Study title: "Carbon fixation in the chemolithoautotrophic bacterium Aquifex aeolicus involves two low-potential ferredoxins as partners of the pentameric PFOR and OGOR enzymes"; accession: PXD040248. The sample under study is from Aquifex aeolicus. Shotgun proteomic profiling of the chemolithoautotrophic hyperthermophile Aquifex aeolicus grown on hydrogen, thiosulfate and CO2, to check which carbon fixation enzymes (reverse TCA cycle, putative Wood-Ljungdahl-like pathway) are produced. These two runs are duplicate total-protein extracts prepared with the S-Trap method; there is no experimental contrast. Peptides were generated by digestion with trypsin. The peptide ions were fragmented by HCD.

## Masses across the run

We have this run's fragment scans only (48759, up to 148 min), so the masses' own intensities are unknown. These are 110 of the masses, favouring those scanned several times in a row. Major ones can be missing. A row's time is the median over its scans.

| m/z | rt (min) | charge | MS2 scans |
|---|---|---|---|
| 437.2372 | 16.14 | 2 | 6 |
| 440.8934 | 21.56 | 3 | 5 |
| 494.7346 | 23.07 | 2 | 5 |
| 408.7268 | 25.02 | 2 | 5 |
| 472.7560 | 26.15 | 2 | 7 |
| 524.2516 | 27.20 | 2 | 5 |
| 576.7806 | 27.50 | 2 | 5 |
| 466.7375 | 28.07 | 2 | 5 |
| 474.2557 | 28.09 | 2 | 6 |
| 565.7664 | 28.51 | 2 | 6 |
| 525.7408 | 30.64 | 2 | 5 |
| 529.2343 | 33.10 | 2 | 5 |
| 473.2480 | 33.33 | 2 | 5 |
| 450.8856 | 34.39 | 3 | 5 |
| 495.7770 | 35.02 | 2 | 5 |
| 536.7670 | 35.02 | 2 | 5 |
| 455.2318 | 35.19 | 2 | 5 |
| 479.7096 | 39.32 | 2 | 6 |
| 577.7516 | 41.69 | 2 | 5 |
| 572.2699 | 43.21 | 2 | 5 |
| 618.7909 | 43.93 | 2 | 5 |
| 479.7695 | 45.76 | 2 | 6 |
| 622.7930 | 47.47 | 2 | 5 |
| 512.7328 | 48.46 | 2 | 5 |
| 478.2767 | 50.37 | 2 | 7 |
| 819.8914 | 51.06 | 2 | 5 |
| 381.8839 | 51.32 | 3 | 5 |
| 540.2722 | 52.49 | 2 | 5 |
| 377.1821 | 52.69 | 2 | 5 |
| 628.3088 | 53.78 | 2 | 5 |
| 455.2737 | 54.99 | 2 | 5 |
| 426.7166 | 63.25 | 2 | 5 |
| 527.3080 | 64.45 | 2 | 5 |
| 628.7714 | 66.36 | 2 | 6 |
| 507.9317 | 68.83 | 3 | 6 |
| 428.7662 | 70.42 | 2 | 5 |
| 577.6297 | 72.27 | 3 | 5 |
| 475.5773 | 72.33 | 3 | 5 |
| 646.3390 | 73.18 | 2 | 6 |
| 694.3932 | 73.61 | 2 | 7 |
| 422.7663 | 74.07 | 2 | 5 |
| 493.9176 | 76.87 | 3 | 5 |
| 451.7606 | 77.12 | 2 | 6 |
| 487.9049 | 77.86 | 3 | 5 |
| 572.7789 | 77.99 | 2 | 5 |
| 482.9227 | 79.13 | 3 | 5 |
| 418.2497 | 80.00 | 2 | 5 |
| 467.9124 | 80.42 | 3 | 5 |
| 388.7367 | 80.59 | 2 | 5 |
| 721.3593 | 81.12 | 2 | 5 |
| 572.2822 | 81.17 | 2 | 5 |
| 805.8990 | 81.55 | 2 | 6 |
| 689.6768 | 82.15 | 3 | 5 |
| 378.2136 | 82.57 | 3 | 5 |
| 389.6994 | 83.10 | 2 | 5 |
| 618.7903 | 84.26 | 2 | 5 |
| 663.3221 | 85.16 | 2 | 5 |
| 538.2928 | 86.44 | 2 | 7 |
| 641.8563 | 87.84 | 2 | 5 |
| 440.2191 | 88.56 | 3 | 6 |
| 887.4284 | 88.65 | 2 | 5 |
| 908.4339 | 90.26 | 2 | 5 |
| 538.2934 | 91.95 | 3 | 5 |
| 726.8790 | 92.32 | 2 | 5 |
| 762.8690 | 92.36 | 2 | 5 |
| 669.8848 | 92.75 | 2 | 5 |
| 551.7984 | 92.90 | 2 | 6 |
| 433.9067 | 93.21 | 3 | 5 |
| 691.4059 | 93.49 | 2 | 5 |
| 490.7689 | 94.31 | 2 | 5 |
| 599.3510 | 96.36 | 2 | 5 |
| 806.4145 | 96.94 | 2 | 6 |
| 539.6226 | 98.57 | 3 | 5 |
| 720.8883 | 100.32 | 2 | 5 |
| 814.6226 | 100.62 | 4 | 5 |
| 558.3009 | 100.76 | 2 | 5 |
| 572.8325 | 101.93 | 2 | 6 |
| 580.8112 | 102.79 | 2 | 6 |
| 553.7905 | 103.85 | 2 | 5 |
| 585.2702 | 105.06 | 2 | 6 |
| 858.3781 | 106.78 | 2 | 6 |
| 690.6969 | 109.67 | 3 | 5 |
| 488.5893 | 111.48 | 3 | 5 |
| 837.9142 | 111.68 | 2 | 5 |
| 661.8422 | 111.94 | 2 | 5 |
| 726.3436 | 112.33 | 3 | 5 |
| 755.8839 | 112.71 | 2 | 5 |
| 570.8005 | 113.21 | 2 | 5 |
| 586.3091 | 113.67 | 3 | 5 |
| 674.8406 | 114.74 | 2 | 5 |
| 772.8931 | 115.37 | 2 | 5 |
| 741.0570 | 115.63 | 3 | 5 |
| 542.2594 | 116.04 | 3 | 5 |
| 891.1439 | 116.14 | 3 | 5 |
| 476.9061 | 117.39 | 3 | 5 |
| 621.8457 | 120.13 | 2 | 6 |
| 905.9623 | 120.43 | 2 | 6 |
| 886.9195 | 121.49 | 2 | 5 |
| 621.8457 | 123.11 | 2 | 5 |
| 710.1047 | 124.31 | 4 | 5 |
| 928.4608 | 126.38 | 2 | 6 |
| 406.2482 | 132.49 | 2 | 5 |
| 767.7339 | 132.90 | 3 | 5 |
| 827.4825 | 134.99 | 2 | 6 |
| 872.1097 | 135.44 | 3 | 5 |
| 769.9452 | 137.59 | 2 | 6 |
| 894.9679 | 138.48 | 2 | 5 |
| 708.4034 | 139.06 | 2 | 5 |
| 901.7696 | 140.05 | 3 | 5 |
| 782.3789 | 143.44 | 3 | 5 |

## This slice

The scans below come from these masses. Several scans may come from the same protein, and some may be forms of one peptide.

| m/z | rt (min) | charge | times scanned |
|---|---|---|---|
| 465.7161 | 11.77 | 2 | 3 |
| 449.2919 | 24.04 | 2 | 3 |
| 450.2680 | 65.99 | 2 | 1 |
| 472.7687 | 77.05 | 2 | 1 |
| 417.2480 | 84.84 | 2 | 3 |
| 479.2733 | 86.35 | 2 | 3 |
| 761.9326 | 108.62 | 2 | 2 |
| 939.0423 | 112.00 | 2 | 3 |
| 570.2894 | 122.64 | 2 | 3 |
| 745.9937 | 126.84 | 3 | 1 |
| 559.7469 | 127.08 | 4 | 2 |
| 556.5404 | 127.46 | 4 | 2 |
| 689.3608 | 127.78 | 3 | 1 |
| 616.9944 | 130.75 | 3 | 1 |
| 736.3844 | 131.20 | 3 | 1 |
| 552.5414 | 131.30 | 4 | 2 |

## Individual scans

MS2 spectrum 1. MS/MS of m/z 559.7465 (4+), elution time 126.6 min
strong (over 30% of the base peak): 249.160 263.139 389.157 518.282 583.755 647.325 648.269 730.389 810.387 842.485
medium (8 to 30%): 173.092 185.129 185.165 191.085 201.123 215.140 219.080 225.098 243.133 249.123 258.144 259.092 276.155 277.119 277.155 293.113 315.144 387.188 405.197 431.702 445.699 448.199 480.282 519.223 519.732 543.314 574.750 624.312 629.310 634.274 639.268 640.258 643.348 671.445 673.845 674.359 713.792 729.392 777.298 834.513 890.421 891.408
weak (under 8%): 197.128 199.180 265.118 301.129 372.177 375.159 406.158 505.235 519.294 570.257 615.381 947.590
Best hit: HSHYDHLFEEMYELEEK (0.99)
Protein: Heterodisulfide reductase subunit B (aq_392, O66713)
Identified fragments:
215.140 internal EL-CO
225.098 b2
243.133 internal EL
249.123 internal FE-CO
258.144 y2-H2O
259.092 internal EE
265.118 internal YE-CO
276.155 y2
277.119 internal FE
293.113 internal YE
301.129 internal HY
372.177 internal ELE
387.188 y3-H2O
389.157 b6^2
405.197 y3
406.158 internal FEE
445.699 b7^2
518.282 y4
574.750 b9-H2O^2
583.755 b9^2
629.310 y5-H2O
639.268 b10-H2O^2
647.325 y5
648.269 b10^2
713.792 b11^2
777.298 b6
810.387 y6

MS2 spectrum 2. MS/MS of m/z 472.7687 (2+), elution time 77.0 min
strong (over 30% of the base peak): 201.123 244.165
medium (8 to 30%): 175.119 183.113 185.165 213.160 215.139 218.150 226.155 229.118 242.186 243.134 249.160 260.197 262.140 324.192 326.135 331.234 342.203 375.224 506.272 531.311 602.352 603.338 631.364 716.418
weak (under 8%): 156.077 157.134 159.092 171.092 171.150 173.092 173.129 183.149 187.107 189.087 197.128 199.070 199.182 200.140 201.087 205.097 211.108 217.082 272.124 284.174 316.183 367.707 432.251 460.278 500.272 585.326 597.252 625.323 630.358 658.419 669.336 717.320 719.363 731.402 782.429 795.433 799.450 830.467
Best hit: EVLEVLKD (0.90)
Protein: Putative esterase aq_1494 (aq_1494, O67466)
Identified fragments:
201.123 a2
211.108 b2-H2O
229.118 b2
262.140 y2
324.192 b3-H2O
342.203 b3
375.224 y3
585.326 y5-H2O
603.338 y5
716.418 y6

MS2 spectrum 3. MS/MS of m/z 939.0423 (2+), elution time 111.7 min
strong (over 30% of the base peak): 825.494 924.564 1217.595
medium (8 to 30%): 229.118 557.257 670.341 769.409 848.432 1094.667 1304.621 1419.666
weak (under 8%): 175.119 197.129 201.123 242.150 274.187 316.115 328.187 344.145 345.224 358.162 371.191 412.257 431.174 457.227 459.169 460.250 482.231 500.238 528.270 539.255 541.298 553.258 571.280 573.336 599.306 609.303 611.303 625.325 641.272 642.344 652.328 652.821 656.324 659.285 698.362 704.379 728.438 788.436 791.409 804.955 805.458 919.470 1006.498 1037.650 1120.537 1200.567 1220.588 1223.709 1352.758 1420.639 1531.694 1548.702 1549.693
Best hit: no confident match
A peptide near this m/z would explain some peaks: LDVEDSPNSAGSMIDAVR, 2+, precursor 938.44. Ions: y1 175.119, b2 229.118, y2 274.187, b3 328.187, y3 345.224, b4 457.227, y4 460.250, y5 573.336, b6 659.285, y6 704.379, y7 791.409, y8 848.432, y9 919.470, y10 1006.498, y11 1120.537, y12 1217.595, y13 1304.621, y15 1548.702

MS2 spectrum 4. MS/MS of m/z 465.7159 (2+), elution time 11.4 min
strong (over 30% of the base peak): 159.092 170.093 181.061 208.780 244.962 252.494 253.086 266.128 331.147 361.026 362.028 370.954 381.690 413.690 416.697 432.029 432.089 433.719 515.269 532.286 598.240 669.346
Best hit: NM(ox)HQAWK (0.98)
Protein: Heterodisulfide reductase subunit B (aq_392, O66713)
Identified fragments:
159.092 imm W
433.719 precursor-CH4SO^2
515.269 y4-NH3
532.286 y4
598.240 b5
669.346 y5

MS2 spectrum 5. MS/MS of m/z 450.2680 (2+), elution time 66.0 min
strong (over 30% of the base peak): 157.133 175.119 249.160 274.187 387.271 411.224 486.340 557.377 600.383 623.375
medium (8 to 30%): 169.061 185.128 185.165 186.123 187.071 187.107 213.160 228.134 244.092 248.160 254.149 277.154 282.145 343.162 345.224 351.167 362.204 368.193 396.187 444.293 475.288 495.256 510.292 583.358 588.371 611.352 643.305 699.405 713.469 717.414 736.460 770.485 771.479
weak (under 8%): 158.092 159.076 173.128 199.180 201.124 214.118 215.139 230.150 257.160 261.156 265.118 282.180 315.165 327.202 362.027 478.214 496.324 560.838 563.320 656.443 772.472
Best hit: EGINVIVR (0.99)
Protein: Phosphopantetheine adenylyltransferase (coaD, O66614)
Identified fragments:
158.092 y1-NH3
159.076 a2
169.061 b2-H2O
175.119 y1
187.071 b2
257.160 y2-NH3
274.187 y2
282.145 b3-H2O
327.202 internal INV
387.271 y3
396.187 b4-H2O
486.340 y4
495.256 b5-H2O
583.358 y5-NH3
600.383 y5
713.469 y6
770.485 y7

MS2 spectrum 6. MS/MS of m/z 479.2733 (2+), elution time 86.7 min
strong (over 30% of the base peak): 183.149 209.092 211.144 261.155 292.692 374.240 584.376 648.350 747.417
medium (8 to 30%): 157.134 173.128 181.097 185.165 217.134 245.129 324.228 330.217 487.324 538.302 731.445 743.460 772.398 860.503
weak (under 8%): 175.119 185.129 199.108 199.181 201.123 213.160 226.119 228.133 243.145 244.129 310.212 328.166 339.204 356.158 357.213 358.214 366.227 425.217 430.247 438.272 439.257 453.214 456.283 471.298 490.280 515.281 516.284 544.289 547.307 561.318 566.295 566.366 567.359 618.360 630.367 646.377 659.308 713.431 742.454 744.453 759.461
Best hit: EPFPILNK (0.99)
Protein: Heterodisulfide reductase subunit B (aq_392, O66713)
Identified fragments:
199.108 a2
209.092 b2-H2O
243.145 y2-H2O
244.129 y2-NH3
261.155 y2
292.692 y5^2
324.228 internal PIL
356.158 b3-H2O
357.213 y3-NH3
358.214 internal FPI
366.227 y6^2
374.240 y3
438.272 internal PILN
453.214 b4-H2O
471.298 internal FPIL
487.324 y4
566.295 b5-H2O
584.376 y5
731.445 y6

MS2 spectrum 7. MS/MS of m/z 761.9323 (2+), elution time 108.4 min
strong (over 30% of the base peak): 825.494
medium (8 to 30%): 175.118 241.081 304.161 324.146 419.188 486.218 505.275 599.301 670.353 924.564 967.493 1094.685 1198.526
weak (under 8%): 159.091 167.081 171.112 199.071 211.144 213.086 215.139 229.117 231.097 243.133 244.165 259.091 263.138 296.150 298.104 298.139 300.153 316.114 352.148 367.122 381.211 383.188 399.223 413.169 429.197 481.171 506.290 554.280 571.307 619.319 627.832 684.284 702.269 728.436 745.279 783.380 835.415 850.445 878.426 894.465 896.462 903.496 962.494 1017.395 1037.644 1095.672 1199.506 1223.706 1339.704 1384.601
Best hit: none found
A peptide near this m/z would explain some peaks: HWFDMGENPNFK, 2+, precursor 761.33. Ions: b2 324.146, y4 505.275, y5 619.319, b8 1017.395, y10 1198.526, y11 1384.601

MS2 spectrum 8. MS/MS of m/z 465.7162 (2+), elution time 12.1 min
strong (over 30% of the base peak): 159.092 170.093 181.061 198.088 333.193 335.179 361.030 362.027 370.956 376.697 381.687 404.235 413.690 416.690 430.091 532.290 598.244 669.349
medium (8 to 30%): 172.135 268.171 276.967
The same precursor as scan 4. Shared peaks include scan 4's b5, y4 and y5.
Best hit: NM(ox)HQAWK (0.99)
Protein: Heterodisulfide reductase subunit B (aq_392, O66713)
Identified fragments:
159.092 imm W
198.088 b2-CH4SO
333.193 y2
335.179 y5^2
404.235 y3
532.290 y4
598.244 b5
669.349 y5

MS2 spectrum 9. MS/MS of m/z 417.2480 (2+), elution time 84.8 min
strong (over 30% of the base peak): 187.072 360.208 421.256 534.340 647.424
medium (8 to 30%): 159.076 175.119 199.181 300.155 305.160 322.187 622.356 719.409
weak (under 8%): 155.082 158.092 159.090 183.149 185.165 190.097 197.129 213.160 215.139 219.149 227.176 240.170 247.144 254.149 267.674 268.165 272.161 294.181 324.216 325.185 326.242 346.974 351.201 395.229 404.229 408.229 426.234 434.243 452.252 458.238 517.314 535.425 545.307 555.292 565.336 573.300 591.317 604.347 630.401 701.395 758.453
Best hit: GEILVFR (0.99)
Protein: Heterodisulfide reductase subunit B (aq_392, O66713)
Identified fragments:
158.092 y1-NH3
159.076 a2
175.119 y1
185.165 internal LV-CO
187.072 b2
199.181 internal IL-CO
213.160 internal LV
219.149 internal VF-CO
227.176 internal IL
247.144 internal VF
267.674 y4^2
272.161 a3
300.155 b3
305.160 y2-NH3
322.187 y2
324.216 y5^2
326.242 internal ILV
395.229 b4-H2O
404.229 y3-NH3
421.256 y3
517.314 y4-NH3
534.340 y4
630.401 y5-NH3
647.424 y5
758.453 y6-H2O

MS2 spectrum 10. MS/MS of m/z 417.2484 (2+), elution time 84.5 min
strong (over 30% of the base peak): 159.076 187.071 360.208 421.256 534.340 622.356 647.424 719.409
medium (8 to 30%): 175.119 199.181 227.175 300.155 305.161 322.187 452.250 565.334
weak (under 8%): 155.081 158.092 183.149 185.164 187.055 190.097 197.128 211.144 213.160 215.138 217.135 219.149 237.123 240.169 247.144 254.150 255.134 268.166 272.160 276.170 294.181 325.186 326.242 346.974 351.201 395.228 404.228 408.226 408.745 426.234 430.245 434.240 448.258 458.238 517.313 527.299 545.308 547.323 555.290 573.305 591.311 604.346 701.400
The same precursor as scan 9 and at about the same time. The peaks in common include scan 9's b2, b3, y1, y2, y3, y4 and y5.
Best hit: GEILVFR (0.99)
Protein: Heterodisulfide reductase subunit B (aq_392, O66713)
Identified fragments:
158.092 y1-NH3
159.076 a2
175.119 y1
185.164 internal LV-CO
187.071 b2
199.181 internal IL-CO
213.160 internal LV
219.149 internal VF-CO
227.175 internal IL
247.144 internal VF
272.160 a3
300.155 b3
305.161 y2-NH3
322.187 y2
326.242 internal ILV
395.228 b4-H2O
404.228 y3-NH3
421.256 y3
517.313 y4-NH3
534.340 y4
647.424 y5

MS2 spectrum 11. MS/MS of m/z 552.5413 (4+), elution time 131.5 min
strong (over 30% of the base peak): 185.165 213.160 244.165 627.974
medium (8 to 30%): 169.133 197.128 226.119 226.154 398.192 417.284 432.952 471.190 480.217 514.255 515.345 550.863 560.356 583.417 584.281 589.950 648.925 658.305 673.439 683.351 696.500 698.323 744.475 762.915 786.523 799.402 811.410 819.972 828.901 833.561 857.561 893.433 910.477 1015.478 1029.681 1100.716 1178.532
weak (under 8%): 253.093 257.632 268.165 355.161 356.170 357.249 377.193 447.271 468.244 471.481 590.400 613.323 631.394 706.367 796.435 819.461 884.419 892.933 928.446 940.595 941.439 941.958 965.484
Best hit: IVIPQEIVHYSEWVHAMR (0.99)
Protein: Heterodisulfide reductase subunit B (aq_392, O66713)
Identified fragments:
185.165 a2
213.160 b2
257.632 y4^2
355.161 internal PQE
377.193 y3
468.244 internal IPQE
514.255 y4
613.323 y5
627.974 y15^3
658.305 y10^2
799.402 y6
828.901 y13^2
884.419 y14-NH3^2
892.933 y14^2
893.433 y14^2+i
928.446 y7
1015.478 y8
1178.532 y9
Another precursor seems to contribute: VLAFHDINPVAPVHILIIPK, 4+, precursor 552.33. Ions: y2 244.165, y3 357.249, y5 583.417, b6 683.351, y6 696.500, b7 796.435, y7 833.561, b8 910.477, y9 1029.681, y10 1100.716

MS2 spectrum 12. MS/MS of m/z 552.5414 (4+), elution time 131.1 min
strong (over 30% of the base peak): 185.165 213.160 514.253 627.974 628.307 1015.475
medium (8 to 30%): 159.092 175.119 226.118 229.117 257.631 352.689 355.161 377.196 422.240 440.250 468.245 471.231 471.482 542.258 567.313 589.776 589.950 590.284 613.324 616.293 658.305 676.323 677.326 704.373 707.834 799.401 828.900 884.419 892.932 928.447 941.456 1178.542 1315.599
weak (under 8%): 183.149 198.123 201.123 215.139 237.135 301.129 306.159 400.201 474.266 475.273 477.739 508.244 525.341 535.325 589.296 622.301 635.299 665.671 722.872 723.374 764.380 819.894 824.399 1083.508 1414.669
The same precursor as scan 11 and at about the same time. Recurring here: scan 11's y6, y7, y8, y9, y10^2, y13^2, y14^2 and y15^3.
Best hit: IVIPQEIVHYSEWVHAMR (0.99)
Protein: Heterodisulfide reductase subunit B (aq_392, O66713)
Identified fragments:
159.092 imm W
175.119 y1
185.165 a2
198.123 internal PQ-CO
213.160 b2
226.118 internal PQ
237.135 internal VH
257.631 y4^2
301.129 internal HY
306.159 y2
355.161 internal PQE
377.196 y3
400.201 y6^2
468.245 internal IPQE
471.231 y15^4
471.482 y15^4+i
508.244 y8^2
514.253 y4
567.313 internal PQEIV
589.776 y9^2
613.324 y5
627.974 y15^3
628.307 y15^3+i
658.305 y10^2
665.671 y16^3
704.373 internal PQEIVH
707.834 y11^2
764.380 y12^2
799.401 y6
819.894 y13-H2O^2
828.900 y13^2
884.419 y14-NH3^2
892.932 y14^2
928.447 y7
941.456 y15^2
1015.475 y8
1178.542 y9
1315.599 y10
1414.669 y11

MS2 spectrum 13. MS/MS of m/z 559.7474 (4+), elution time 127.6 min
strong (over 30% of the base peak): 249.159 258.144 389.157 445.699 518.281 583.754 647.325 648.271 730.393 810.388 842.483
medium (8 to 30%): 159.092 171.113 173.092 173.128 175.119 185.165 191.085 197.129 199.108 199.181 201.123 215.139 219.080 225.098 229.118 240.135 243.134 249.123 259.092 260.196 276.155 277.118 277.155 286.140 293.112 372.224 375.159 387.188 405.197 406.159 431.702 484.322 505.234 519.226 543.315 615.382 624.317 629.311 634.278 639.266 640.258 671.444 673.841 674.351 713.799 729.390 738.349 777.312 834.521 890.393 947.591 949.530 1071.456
The same precursor as scan 1. The peaks in common include that scan's b9^2, b10^2, b11^2, y2, y3, y4, y5 and y6.
Best hit: HSHYDHLFEEMYELEEK (0.99)
Protein: Heterodisulfide reductase subunit B (aq_392, O66713)
Identified fragments:
215.139 internal EL-CO
225.098 b2
243.134 internal EL
249.123 internal FE-CO
258.144 y2-H2O
259.092 internal EE
276.155 y2
277.118 internal FE
293.112 internal YE
387.188 y3-H2O
389.157 b6^2
405.197 y3
406.159 internal FEE
445.699 b7^2
518.281 y4
583.754 b9^2
629.311 y5-H2O
639.266 b10-H2O^2
647.325 y5
648.271 b10^2
713.799 b11^2
777.312 b6
810.388 y6
890.393 b7

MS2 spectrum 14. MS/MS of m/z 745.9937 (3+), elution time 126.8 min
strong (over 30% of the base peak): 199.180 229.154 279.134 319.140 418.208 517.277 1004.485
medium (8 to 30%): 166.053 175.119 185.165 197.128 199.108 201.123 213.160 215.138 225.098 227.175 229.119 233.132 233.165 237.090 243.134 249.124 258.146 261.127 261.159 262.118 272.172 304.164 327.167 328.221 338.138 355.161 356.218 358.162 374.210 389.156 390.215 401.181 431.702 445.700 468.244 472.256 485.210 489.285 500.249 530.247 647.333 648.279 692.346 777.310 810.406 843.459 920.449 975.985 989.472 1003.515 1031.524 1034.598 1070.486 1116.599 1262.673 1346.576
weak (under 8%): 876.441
Same neutral mass as scan 13, in a different charge state. Recurring here: scan 13's b2, b6, b6^2, b7^2, b10^2 and y5.
Best hit: HSHYDHLFEEMYELEEK (0.90)
Protein: Heterodisulfide reductase subunit B (aq_392, O66713)
Identified fragments:
225.098 b2
258.146 y2-H2O
389.156 b6^2
445.700 b7^2
647.333 y5
648.279 b10^2
777.310 b6
1070.486 y8
1346.576 y10

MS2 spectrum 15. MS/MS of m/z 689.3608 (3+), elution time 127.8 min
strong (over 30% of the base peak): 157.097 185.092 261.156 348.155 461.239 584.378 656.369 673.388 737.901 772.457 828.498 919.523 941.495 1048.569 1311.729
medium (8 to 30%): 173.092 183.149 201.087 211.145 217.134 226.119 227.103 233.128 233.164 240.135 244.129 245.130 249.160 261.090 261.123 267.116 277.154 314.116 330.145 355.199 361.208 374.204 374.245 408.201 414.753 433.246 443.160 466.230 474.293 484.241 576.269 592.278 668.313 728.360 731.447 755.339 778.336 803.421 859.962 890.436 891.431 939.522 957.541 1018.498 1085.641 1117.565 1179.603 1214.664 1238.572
Against scan 6, the neutral mass is about 1108.53 Da heavier. Shared peaks include scan 6's y2, y5 and y6.
Best hit: SPYLMYPEKEPFPILNK (0.99)
Protein: Heterodisulfide reductase subunit B (aq_392, O66713)
Identified fragments:
157.097 a2
183.149 internal PI-CO
185.092 b2
211.145 internal PI
227.103 internal PE
233.128 internal PY-CO
244.129 y2-NH3
245.130 internal LM
249.160 internal YL-CO
261.123 internal PY
261.156 y2
277.154 internal YL
330.145 b3-H2O
348.155 b3
355.199 internal PEK
374.204 internal PYL
414.753 y7^2
433.246 a4
461.239 b4
484.241 internal PEKE
584.378 y5
592.278 b5
656.369 y11^2
668.313 b11^2
728.360 internal PEKEPF
731.447 y6
737.901 y12^2
755.339 b6
803.421 y13^2
828.498 y7
859.962 y14^2
939.522 y8-H2O
941.495 y15^2
957.541 y8
1085.641 y9
1238.572 b10
1311.729 y11
Another precursor seems to contribute: EAMEFVAQIVDK, 2+, precursor 690.35. Ions: b2 201.087, y3 361.208, y4 474.293, y6 673.388, y7 772.457, y8 919.523, y9 1048.569, y10 1179.603

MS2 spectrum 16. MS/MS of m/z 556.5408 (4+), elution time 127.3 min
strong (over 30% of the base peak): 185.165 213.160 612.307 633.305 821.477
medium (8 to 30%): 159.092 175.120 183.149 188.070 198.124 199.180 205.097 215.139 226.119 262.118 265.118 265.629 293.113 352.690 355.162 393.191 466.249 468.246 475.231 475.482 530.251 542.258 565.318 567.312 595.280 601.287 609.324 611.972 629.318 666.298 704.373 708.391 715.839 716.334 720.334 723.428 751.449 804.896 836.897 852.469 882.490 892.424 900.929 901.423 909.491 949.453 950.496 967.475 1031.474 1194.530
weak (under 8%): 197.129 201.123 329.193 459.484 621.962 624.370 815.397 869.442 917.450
Compared with scan 12, this peptide measures about 16.00 Da heavier. Shared peaks include that scan's b2 and y1. Shifted by that mass, divided by the ion's charge: that scan's y3 to 393.191, y4 to 530.251, y4^2 to 265.629, y5 to 629.318, y6 to 815.397.
Best hit: IVIPQEIVHYSEWVHAM(ox)R (0.99)
Protein: Heterodisulfide reductase subunit B (aq_392, O66713)
Identified fragments:
159.092 imm W
175.120 y1
185.165 a2
198.124 internal PQ-CO
213.160 b2
226.119 internal PQ
265.629 y4^2
329.193 y3-CH4SO
355.162 internal PQE
393.191 y3
466.249 y4-CH4SO
468.246 internal IPQE
475.231 y15^4
475.482 y15^4+i
530.251 y4
565.318 y5-CH4SO
567.312 internal PQEIV
629.318 y5
633.305 y15^3
666.298 y10^2
704.373 internal PQEIVH
715.839 y11^2
716.334 y11^2+i
804.896 y13-CH4SO^2
815.397 y6
836.897 y13^2
892.424 y14-NH3^2
900.929 y14^2
917.450 y15-CH4SO^2
949.453 y15^2
1031.474 y8
1194.530 y9
Another precursor seems to contribute: YELVDSLFK, 2+, precursor 557.30. Ions: b2 293.113, y5 609.324, y6 708.391, y7 821.477, b8 967.475

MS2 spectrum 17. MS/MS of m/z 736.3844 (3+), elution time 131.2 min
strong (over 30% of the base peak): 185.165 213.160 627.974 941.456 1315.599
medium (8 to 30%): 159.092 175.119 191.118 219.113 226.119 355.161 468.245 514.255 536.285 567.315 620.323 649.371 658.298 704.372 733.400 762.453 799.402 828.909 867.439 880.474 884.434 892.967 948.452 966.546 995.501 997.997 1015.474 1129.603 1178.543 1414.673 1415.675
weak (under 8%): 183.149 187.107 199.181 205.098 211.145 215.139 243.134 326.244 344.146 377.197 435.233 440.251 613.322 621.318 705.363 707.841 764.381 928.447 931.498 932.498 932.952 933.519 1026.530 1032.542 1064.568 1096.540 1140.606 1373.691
Same neutral mass as scan 11, at another charge and at about the same time. Shared peaks include scan 11's y5, y6, y7, y8, y9, y10^2, y13^2 and y15^3.
Best hit: IVIPQEIVHYSEWVHAMR (0.99)
Protein: Heterodisulfide reductase subunit B (aq_392, O66713)
Identified fragments:
159.092 imm W
175.119 y1
183.149 internal IP-CO
185.165 a2
211.145 internal IP
213.160 b2
215.139 internal EI-CO
226.119 internal PQ
243.134 internal EI
326.244 b3
355.161 internal PQE
377.197 y3
468.245 internal IPQE
514.255 y4
567.315 internal PQEIV
613.322 y5
627.974 y15^3
658.298 y10^2
704.372 internal PQEIVH
707.841 y11^2
764.381 y12^2
799.402 y6
828.909 y13^2
928.447 y7
932.952 y15-NH3^2
941.456 y15^2
997.997 y16^2
1015.474 y8
1178.543 y9
1315.599 y10
1414.673 y11
1415.675 y11+i

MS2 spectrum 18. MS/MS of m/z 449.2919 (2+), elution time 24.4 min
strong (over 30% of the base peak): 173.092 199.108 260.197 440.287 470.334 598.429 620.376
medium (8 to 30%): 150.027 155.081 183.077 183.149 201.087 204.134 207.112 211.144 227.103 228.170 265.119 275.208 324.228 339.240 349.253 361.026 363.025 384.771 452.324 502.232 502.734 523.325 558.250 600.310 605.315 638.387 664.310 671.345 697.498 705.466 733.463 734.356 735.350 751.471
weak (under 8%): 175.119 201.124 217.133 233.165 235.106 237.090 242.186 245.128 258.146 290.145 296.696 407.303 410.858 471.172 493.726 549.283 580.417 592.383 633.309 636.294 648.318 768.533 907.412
Best hit: EAVKPILK (0.99)
Protein: Heterodisulfide reductase subunit B (aq_392, O66713)
Identified fragments:
173.092 a2
183.077 b2-H2O
183.149 internal PI-CO
201.087 b2
211.144 internal PI
228.170 internal VK
242.186 y2-H2O
260.197 y2
324.228 internal PIL
339.240 internal KPI
349.253 y6^2
384.771 y7^2
440.287 precursor-H2O^2
452.324 y4-H2O
470.334 y4
598.429 y5
620.376 b6-H2O
638.387 b6
697.498 y6
733.463 b7-H2O
751.471 b7
768.533 y7

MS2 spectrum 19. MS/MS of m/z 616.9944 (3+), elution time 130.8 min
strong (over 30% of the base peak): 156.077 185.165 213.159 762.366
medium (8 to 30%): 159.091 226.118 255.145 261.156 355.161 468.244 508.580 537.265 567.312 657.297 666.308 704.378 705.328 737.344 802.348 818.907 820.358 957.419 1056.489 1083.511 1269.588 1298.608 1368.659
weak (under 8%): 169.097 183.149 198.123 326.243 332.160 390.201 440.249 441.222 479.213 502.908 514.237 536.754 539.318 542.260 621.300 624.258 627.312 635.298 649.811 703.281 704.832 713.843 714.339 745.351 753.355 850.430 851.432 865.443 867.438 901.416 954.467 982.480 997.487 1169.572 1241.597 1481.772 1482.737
Against scan 17, this peptide measures about 358.17 Da lighter. Recurring here: scan 17's b2 and b3. Moved by the same mass: scan 17's y5 to 255.145 (y2 here), y6 to 441.222 (y3 here), y8 to 657.297 (y5 here), y9 to 820.358 (y6 here), y10 to 957.419 (y7 here).
Best hit: IVIPQEIVHYSEWVH (0.99)
Protein: Heterodisulfide reductase subunit B (aq_392, O66713)
Identified fragments:
156.077 y1
159.091 imm W
185.165 a2
198.123 internal PQ-CO
213.159 b2
226.118 internal PQ
255.145 y2
326.243 b3
355.161 internal PQE
441.222 y3
468.244 internal IPQE
479.213 y7^2
508.580 y12^3
567.312 internal PQEIV
649.811 y10^2
657.297 y5
704.832 y11-H2O^2
705.328 y11-NH3^2
713.843 y11^2
714.339 y11^2+i
753.355 y12-H2O^2
762.366 y12^2
802.348 y6-H2O
818.907 y13^2
820.358 y6
957.419 y7
1056.489 y8
1169.572 y9
1298.608 y10

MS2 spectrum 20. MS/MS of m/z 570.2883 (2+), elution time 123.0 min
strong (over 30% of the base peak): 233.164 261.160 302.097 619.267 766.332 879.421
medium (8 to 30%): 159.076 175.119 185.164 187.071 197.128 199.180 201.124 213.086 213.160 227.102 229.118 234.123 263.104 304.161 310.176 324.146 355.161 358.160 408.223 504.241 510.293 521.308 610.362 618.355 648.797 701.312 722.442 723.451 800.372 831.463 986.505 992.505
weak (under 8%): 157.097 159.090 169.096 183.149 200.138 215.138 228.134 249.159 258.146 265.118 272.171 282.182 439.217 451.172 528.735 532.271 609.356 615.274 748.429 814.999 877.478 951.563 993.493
Best hit: FLLFDAEER (0.99)
Protein: Phosphopantetheine adenylyltransferase (coaD, O66614)
Identified fragments:
159.076 internal DA-CO
175.119 y1
187.071 internal DA
233.164 a2
261.160 b2
263.104 internal FD
304.161 y2
504.241 y4
521.308 b4
619.267 y5
766.332 y6
879.421 y7
992.505 y8

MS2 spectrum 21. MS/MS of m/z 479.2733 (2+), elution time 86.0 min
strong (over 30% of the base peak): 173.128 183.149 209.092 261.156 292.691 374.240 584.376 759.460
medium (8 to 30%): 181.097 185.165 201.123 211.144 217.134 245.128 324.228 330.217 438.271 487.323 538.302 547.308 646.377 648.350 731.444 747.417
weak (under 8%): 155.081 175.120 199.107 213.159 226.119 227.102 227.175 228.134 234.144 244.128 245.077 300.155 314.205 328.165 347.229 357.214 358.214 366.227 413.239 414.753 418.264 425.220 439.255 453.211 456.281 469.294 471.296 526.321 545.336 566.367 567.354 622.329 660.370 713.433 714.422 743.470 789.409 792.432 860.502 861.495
Same precursor as scan 6. Shared peaks include that scan's y2, y3, y4, y5, y5^2, y6 and y6^2.
Best hit: EPFPILNK (0.99)
Protein: Heterodisulfide reductase subunit B (aq_392, O66713)
Identified fragments:
183.149 internal PI-CO
199.107 a2
209.092 b2-H2O
211.144 internal PI
217.134 internal PF-CO
227.102 b2
227.175 internal IL
228.134 internal LN
244.128 y2-NH3
245.128 internal PF
261.156 y2
292.691 y5^2
324.228 internal PIL
357.214 y3-NH3
358.214 internal FPI
366.227 y6^2
374.240 y3
414.753 y7^2
438.271 internal PILN
453.211 b4-H2O
471.296 internal FPIL
487.323 y4
567.354 y5-NH3
584.376 y5
714.422 y6-NH3
731.444 y6

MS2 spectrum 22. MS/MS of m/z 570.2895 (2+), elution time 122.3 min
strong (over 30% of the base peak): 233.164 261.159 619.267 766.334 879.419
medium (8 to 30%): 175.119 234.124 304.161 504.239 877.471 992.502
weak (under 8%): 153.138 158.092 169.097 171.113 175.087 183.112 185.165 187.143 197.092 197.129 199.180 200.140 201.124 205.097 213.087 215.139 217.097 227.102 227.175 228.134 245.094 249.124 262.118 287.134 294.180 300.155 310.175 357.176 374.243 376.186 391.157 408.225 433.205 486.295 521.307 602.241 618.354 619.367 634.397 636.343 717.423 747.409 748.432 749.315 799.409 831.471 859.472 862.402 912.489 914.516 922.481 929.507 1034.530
The same precursor as scan 20. Shared peaks include scan 20's b4, y1, y2, y4, y5, y6, y7 and y8.
Best hit: FLLFDAEER (0.99)
Protein: Phosphopantetheine adenylyltransferase (coaD, O66614)
Identified fragments:
158.092 y1-NH3
175.119 y1
199.180 internal LL-CO
227.175 internal LL
233.164 a2
261.159 b2
287.134 y2-NH3
304.161 y2
374.243 b3
376.186 internal LFD
433.205 y3
504.239 y4
521.307 b4
602.241 y5-NH3
619.267 y5
636.343 b5
749.315 y6-NH3
766.334 y6
879.419 y7
992.502 y8

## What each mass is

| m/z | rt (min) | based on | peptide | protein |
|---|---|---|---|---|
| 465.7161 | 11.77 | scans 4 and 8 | NM(ox)HQAWK | Heterodisulfide reductase subunit B (O66713) |
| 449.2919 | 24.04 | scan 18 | EAVKPILK | Heterodisulfide reductase subunit B (O66713) |
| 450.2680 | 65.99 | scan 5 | EGINVIVR | coaD |
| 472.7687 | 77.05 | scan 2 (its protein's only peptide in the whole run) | EVLEVLKD | aq_1494 (rests on one peptide) |
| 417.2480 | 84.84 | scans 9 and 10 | GEILVFR | Heterodisulfide reductase subunit B (O66713) |
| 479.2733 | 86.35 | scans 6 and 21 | EPFPILNK | Heterodisulfide reductase subunit B (O66713) |
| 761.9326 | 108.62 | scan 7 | not assigned | - |
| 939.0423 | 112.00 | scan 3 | not assigned | - |
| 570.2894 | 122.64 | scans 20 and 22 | FLLFDAEER | coaD |
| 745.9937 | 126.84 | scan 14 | HSHYDHLFEEMYELEEK | Heterodisulfide reductase subunit B (O66713) |
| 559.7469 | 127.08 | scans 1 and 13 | HSHYDHLFEEMYELEEK | Heterodisulfide reductase subunit B (O66713) |
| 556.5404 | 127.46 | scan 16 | IVIPQEIVHYSEWVHAM(ox)R | Heterodisulfide reductase subunit B (O66713) |
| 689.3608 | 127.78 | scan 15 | SPYLMYPEKEPFPILNK | Heterodisulfide reductase subunit B (O66713) |
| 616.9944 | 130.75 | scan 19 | IVIPQEIVHYSEWVH | Heterodisulfide reductase subunit B (O66713) |
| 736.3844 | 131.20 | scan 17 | IVIPQEIVHYSEWVHAMR | Heterodisulfide reductase subunit B (O66713) |
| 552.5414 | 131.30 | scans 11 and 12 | IVIPQEIVHYSEWVHAMR | Heterodisulfide reductase subunit B (O66713) |

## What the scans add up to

- Scans 1, 4, 6, 8, 9, 10, 11, 12, 13, 14, 15, 16, 17, 18, 19 and 21: 8 peptides of Heterodisulfide reductase subunit B (aq_392, O66713). These scans cover residues 7-47, 134-140, 171-178 and 189-206 of its 222 residues.
- Scans 5, 20 and 22: 2 peptides of Phosphopantetheine adenylyltransferase (coaD, O66614). These scans cover residues 43-51 and 81-88 of its 161 residues.